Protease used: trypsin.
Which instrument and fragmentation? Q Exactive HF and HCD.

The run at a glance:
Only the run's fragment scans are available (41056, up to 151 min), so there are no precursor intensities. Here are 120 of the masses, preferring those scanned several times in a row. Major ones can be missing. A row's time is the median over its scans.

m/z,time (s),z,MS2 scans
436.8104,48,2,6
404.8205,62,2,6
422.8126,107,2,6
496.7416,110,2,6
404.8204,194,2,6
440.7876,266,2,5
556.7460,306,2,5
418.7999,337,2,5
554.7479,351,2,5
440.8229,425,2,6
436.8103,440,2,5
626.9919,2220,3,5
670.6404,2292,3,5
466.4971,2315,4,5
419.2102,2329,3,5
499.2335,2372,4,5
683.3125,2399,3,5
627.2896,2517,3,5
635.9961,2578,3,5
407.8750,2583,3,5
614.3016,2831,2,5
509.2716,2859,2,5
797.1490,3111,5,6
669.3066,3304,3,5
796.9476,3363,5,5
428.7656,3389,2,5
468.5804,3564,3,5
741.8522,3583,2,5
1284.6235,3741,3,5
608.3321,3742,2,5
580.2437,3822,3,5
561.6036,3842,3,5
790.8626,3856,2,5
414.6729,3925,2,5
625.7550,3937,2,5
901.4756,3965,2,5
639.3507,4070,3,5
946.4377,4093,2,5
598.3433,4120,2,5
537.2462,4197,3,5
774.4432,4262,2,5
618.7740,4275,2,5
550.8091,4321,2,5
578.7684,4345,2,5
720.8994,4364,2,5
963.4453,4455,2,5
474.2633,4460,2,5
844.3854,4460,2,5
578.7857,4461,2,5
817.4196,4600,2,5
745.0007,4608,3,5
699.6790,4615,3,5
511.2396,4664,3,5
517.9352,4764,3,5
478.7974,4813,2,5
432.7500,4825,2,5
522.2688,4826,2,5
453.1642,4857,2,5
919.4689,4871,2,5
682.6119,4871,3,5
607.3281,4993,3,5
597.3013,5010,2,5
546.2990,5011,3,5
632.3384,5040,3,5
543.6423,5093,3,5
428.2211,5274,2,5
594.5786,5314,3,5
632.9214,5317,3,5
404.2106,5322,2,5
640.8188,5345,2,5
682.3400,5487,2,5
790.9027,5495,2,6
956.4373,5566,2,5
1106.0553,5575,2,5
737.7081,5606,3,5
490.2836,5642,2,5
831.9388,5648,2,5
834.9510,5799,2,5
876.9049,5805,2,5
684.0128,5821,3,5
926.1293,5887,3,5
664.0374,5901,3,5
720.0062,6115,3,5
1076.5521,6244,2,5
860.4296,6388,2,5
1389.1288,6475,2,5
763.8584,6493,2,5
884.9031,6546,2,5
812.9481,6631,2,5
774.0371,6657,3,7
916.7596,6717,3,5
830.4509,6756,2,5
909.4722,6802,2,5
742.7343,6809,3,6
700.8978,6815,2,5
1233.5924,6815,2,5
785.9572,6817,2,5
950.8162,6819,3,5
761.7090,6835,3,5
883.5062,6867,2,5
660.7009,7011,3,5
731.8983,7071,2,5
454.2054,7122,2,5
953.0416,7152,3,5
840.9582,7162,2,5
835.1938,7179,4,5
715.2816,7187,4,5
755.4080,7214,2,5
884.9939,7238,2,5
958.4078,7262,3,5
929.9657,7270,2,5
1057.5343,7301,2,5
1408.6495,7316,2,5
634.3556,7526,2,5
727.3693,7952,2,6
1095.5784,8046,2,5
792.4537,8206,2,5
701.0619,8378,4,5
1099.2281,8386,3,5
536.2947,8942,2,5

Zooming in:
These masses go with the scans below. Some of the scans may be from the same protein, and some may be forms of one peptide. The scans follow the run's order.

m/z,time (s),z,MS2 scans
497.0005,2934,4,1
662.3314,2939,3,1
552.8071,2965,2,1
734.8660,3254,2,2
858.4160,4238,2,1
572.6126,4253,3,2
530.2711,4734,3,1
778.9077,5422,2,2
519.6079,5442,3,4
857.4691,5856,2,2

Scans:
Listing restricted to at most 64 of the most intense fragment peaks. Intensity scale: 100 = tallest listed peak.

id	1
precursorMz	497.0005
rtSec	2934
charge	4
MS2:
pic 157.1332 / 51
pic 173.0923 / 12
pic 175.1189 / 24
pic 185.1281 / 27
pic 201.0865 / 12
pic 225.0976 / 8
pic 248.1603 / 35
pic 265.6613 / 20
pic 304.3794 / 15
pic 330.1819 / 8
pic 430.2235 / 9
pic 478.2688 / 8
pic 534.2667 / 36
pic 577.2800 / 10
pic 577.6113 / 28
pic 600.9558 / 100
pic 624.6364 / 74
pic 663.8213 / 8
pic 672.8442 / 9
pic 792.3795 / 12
Interpretation: LAAEEQAQREAEEQARR
Chance of being right: 99%
Alternative assignments: n/a
Labelled peaks: 157.1332 = a2, 173.0923 = int. AE-28, 175.1189 = y1, 185.1281 = b2, 201.0865 = int. AE, 265.6613 = y4^2, 330.1819 = y5^2, 430.2235 = y7^2, 534.2667 = y13^3, 577.2800 = y14^3, 600.9558 = y15^3, 624.6364 = y16^3, 663.8213 = b12^2, 792.3795 = b14^2

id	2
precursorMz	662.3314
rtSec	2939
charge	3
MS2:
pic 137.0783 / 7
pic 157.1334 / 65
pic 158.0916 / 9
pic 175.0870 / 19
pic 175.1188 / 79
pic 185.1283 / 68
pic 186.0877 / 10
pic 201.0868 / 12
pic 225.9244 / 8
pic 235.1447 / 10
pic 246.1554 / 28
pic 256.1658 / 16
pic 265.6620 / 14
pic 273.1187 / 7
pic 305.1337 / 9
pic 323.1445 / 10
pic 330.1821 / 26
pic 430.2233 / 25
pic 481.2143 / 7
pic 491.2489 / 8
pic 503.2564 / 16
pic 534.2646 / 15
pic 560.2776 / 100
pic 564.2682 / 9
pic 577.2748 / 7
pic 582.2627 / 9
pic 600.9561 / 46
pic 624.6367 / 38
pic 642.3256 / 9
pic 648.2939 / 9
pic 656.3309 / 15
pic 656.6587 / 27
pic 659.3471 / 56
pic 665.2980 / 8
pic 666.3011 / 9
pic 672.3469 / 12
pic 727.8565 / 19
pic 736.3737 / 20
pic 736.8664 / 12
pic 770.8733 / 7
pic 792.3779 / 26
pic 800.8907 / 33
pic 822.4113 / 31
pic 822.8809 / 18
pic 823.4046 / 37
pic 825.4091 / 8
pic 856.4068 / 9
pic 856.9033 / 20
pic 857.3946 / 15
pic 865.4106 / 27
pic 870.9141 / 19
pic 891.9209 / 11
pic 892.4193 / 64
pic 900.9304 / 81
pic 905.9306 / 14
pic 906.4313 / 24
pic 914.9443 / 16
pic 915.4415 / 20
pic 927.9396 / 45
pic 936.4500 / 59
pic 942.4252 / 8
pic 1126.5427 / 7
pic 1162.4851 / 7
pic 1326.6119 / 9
The same neutral mass as scan 1, in a different charge state and at about the same time. Shared peaks include that scan's b14^2, y1, y4^2, y5^2, y7^2, y14^3, y15^3 and y16^3.
Interpretation: LAAEEQAQREAEEQARR
Chance of being right: 99%
Alternative assignments: n/a
Labelled peaks: 157.1334 = a2, 158.0916 = y1-17, 175.1188 = y1, 185.1283 = b2, 201.0868 = int. AE, 256.1658 = b3, 265.6620 = y4^2, 330.1821 = y5^2, 430.2233 = y7^2, 577.2748 = y14^3, 600.9561 = y15^3, 624.6367 = y16^3, 642.3256 = y5-17, 656.3309 = p-18^3, 656.6587 = p-17^3, 659.3471 = y5, 672.3469 = y11^2, 727.8565 = y12-17^2, 736.3737 = y12^2, 792.3779 = b14^2, 800.8907 = y13^2, 823.4046 = b8-18, 856.4068 = y14-18^2, 856.9033 = y14-17^2, 865.4106 = y14^2, 891.9209 = y15-18^2, 892.4193 = y15-17^2, 900.9304 = y15^2, 905.9306 = b16^2, 906.4313 = b16^2+i, 927.9396 = y16-17^2, 936.4500 = y16^2, 1126.5427 = b10, 1326.6119 = b12

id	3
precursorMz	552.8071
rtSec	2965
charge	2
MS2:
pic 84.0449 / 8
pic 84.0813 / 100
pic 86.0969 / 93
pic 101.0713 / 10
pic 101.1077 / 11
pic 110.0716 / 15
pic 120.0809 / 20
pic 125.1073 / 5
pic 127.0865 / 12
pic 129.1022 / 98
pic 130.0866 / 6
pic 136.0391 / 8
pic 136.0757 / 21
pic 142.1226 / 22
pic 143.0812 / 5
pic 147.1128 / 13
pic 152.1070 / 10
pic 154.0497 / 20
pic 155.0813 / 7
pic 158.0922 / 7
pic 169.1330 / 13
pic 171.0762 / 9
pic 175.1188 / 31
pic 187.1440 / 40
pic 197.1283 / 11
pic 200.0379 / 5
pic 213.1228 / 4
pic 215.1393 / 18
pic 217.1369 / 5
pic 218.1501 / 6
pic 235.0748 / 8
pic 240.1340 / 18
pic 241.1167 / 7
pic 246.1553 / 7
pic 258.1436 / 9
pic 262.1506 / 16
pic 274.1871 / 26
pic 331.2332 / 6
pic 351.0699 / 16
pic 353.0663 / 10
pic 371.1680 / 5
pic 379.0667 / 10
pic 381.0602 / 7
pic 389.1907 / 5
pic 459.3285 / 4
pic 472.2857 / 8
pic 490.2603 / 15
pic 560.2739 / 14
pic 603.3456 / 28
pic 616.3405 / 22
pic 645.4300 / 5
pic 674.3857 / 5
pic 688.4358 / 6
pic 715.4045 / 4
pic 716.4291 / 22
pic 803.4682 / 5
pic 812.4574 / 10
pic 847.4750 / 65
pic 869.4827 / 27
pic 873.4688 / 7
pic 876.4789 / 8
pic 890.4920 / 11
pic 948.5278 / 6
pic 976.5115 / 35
Interpretation: KEMIISEVR
Chance of being right: 99%
Alternative assignments: n/a
Labelled peaks: 84.0449 = imm(E-18), 84.0813 = imm(K-17), 86.0969 = imm(L/I), 101.1077 = a1, 158.0922 = y1-17, 175.1188 = y1, 240.1340 = b2-18, 241.1167 = b2-17, 258.1436 = b2, 274.1871 = y2, 490.2603 = y4, 603.3456 = y5, 716.4291 = y6, 847.4750 = y7, 976.5115 = y8

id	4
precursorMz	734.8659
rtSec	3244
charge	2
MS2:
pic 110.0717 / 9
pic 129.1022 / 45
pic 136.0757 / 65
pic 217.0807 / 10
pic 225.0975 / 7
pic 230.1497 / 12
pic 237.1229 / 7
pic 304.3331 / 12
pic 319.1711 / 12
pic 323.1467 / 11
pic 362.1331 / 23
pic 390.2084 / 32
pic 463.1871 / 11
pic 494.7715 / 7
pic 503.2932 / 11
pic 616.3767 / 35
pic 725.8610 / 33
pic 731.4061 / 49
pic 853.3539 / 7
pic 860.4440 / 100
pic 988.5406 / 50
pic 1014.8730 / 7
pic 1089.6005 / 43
Interpretation: ESYTKEDLLASGR
Chance of being right: 99%
Alternative assignments: n/a
Labelled peaks: 136.0757 = imm(Y), 217.0807 = b2, 230.1497 = int. TK, 319.1711 = y3, 362.1331 = b3-18, 390.2084 = y4, 494.7715 = y9^2, 503.2932 = y5, 616.3767 = y6, 725.8610 = p-18^2, 731.4061 = y7, 853.3539 = b7, 860.4440 = y8, 988.5406 = y9

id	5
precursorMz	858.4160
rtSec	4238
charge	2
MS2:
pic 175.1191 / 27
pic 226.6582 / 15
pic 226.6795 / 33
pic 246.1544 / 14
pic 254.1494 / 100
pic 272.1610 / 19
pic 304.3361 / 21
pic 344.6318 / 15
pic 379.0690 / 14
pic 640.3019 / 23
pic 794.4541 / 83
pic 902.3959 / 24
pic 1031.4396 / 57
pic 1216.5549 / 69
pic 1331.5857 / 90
Interpretation: GTLIDGKEFDNSYTR
Chance of being right: 99%
Alternative assignments: n/a
Labelled peaks: 175.1191 = y1, 254.1494 = b3-18, 272.1610 = b3, 640.3019 = y5, 902.3959 = y7, 1031.4396 = y8, 1216.5549 = y10, 1331.5857 = y11

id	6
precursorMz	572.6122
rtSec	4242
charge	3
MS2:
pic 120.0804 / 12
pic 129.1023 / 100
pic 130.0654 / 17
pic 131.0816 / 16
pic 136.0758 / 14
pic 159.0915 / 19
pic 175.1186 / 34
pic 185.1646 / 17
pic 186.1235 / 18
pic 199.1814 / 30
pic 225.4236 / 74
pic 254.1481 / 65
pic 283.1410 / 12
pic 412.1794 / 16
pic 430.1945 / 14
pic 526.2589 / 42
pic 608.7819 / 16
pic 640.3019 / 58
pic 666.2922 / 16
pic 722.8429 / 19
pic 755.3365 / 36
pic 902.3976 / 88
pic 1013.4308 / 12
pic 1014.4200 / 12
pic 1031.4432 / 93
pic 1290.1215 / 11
Same neutral mass as scan 5, in a different charge state and at about the same time. Shared peaks include scan 5's y1, y5, y7 and y8.
Interpretation: GTLIDGKEFDNSYTR
Chance of being right: 99%
Alternative assignments: n/a
Labelled peaks: 120.0804 = imm(F), 131.0816 = a2, 136.0758 = imm(Y), 175.1186 = y1, 186.1235 = int. GK, 254.1481 = b3-18, 430.1945 = int. DGKE, 526.2589 = y4, 608.7819 = y10^2, 640.3019 = y5, 666.2922 = y11^2, 722.8429 = y12^2, 755.3365 = y6, 902.3976 = y7, 1013.4308 = y8-18, 1014.4200 = y8-17, 1031.4432 = y8

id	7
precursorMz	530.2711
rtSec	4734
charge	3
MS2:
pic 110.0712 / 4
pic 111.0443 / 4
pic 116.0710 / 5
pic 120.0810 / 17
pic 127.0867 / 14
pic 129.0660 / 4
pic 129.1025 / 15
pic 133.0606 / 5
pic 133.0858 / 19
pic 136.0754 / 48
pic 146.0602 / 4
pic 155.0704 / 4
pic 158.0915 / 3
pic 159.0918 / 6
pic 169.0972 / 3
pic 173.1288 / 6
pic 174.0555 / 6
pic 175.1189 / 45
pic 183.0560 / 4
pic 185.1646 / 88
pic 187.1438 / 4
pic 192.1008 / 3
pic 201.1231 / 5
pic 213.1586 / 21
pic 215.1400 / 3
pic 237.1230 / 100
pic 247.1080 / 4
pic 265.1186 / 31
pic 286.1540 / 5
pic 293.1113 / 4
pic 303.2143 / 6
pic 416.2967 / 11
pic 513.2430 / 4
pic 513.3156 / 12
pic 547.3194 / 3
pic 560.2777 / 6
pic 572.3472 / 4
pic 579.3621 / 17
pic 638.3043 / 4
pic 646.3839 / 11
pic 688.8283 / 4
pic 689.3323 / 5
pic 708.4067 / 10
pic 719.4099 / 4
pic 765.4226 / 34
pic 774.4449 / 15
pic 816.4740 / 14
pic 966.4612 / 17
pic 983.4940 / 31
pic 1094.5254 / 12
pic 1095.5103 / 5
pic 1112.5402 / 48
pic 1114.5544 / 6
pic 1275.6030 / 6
Interpretation: IVTYEW(+31.99)GEYLKR
Chance of being right: 90%
Alternative assignments: n/a
Labelled peaks: 136.0754 = imm(Y), 158.0915 = y1-17, 159.0918 = imm(W), 173.1288 = int. VT-28, 175.1189 = y1, 185.1646 = a2, 201.1231 = int. VT, 213.1586 = b2, 237.1230 = int. TY-28, 247.1080 = int. TY-18, 265.1186 = int. TY, 293.1113 = int. YE, 303.2143 = y2, 416.2967 = y3, 579.3621 = y4, 638.3043 = y9^2, 688.8283 = y10^2, 689.3323 = y10^2+i, 708.4067 = y5, 765.4226 = y6, 966.4612 = y7-17, 983.4940 = y7, 1094.5254 = y8-18, 1095.5103 = y8-17, 1112.5402 = y8, 1275.6030 = y9

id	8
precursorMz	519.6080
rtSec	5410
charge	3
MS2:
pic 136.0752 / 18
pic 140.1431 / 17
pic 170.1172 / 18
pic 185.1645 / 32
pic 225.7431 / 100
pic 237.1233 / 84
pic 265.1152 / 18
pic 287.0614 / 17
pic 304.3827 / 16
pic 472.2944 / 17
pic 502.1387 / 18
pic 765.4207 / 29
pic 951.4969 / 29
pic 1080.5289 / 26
Against scan 7, the neutral mass is about 31.99 Da lighter. Recurring here: scan 7's y6. Moved by the same mass: that scan's y7 to 951.4969, y8 to 1080.5289.
Interpretation: IVTYEWGEYLKR
Chance of being right: 90%
Alternative assignments: n/a
Labelled peaks: 136.0752 = imm(Y), 185.1645 = a2, 765.4207 = y6, 951.4969 = y7, 1080.5289 = y8

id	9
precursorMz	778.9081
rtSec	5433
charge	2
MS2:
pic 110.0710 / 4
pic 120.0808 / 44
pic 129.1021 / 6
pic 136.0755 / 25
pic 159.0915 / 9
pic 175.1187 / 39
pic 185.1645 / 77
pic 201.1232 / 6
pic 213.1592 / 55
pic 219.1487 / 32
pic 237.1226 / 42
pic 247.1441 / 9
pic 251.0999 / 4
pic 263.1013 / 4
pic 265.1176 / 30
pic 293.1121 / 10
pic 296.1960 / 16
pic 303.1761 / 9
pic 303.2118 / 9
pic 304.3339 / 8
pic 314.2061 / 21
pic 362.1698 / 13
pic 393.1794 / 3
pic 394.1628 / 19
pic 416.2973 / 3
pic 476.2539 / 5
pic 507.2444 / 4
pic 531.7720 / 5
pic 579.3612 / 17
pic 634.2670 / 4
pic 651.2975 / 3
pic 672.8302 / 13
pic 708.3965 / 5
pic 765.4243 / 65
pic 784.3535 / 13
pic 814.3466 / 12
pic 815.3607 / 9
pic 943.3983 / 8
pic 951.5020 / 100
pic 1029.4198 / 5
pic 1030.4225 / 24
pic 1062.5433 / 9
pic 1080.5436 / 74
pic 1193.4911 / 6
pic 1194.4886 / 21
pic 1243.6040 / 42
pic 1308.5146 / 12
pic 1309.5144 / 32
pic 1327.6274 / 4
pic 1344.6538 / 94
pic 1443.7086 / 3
The same neutral mass as scan 8, at another charge and at about the same time. The peaks in common include scan 8's y6, y7 and y8.
Interpretation: IVTYEWGEYLKR
Chance of being right: 99%
Alternative assignments: n/a
Labelled peaks: 136.0755 = imm(Y), 159.0915 = imm(W), 175.1187 = y1, 185.1645 = a2, 201.1232 = int. VT, 213.1592 = b2, 237.1226 = int. TY-28, 265.1176 = int. TY, 293.1121 = int. YE, 296.1960 = b3-18, 303.2118 = y2, 314.2061 = b3, 394.1628 = int. TYE, 416.2973 = y3, 476.2539 = y7^2, 531.7720 = y8-18^2, 579.3612 = y4, 672.8302 = y10^2, 708.3965 = y5, 765.4243 = y6, 951.5020 = y7, 1062.5433 = y8-18, 1080.5436 = y8, 1243.6040 = y9, 1327.6274 = y10-17, 1344.6538 = y10, 1443.7086 = y11

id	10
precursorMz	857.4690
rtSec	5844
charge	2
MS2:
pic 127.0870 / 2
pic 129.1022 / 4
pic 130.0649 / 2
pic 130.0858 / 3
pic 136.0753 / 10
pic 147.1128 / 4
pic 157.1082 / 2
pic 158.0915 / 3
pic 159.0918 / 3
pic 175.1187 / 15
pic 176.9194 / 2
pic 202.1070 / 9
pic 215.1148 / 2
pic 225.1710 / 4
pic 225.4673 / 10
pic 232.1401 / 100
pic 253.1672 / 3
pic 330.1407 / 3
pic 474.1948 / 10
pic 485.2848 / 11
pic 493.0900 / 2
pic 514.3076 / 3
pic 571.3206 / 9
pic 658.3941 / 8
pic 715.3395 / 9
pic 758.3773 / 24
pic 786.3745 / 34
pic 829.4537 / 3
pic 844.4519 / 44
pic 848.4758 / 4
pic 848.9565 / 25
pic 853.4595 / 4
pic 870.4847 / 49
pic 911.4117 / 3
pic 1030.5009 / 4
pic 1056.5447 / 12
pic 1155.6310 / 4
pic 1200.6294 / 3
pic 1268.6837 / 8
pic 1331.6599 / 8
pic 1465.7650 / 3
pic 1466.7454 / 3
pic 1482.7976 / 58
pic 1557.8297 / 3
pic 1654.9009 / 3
Interpretation: RLIMGLADGEVLVDGR
Chance of being right: 99%
Alternative assignments: n/a
Labelled peaks: 157.1082 = y1-18, 158.0915 = y1-17, 175.1187 = y1, 215.1148 = y2-17, 232.1401 = y2, 253.1672 = b2-17, 330.1407 = y3-17, 514.3076 = b4, 658.3941 = y6, 844.4519 = y8, 848.4758 = p-18^2, 848.9565 = p-17^2, 853.4595 = b8-17, 870.4847 = b8, 1030.5009 = y10, 1056.5447 = b10, 1155.6310 = b11, 1200.6294 = y12, 1268.6837 = b12, 1331.6599 = y13, 1465.7650 = b14-17, 1482.7976 = b14, 1557.8297 = y15

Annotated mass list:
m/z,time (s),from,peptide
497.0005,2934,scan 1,LAAEEQAQREAEEQARR
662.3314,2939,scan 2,LAAEEQAQREAEEQARR
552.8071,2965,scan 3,KEMIISEVR
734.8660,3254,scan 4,ESYTKEDLLASGR
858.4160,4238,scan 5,GTLIDGKEFDNSYTR
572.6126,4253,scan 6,GTLIDGKEFDNSYTR
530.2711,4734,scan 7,IVTYEW(+31.99)GEYLKR
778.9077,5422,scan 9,IVTYEWGEYLKR
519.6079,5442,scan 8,IVTYEWGEYLKR
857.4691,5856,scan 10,RLIMGLADGEVLVDGR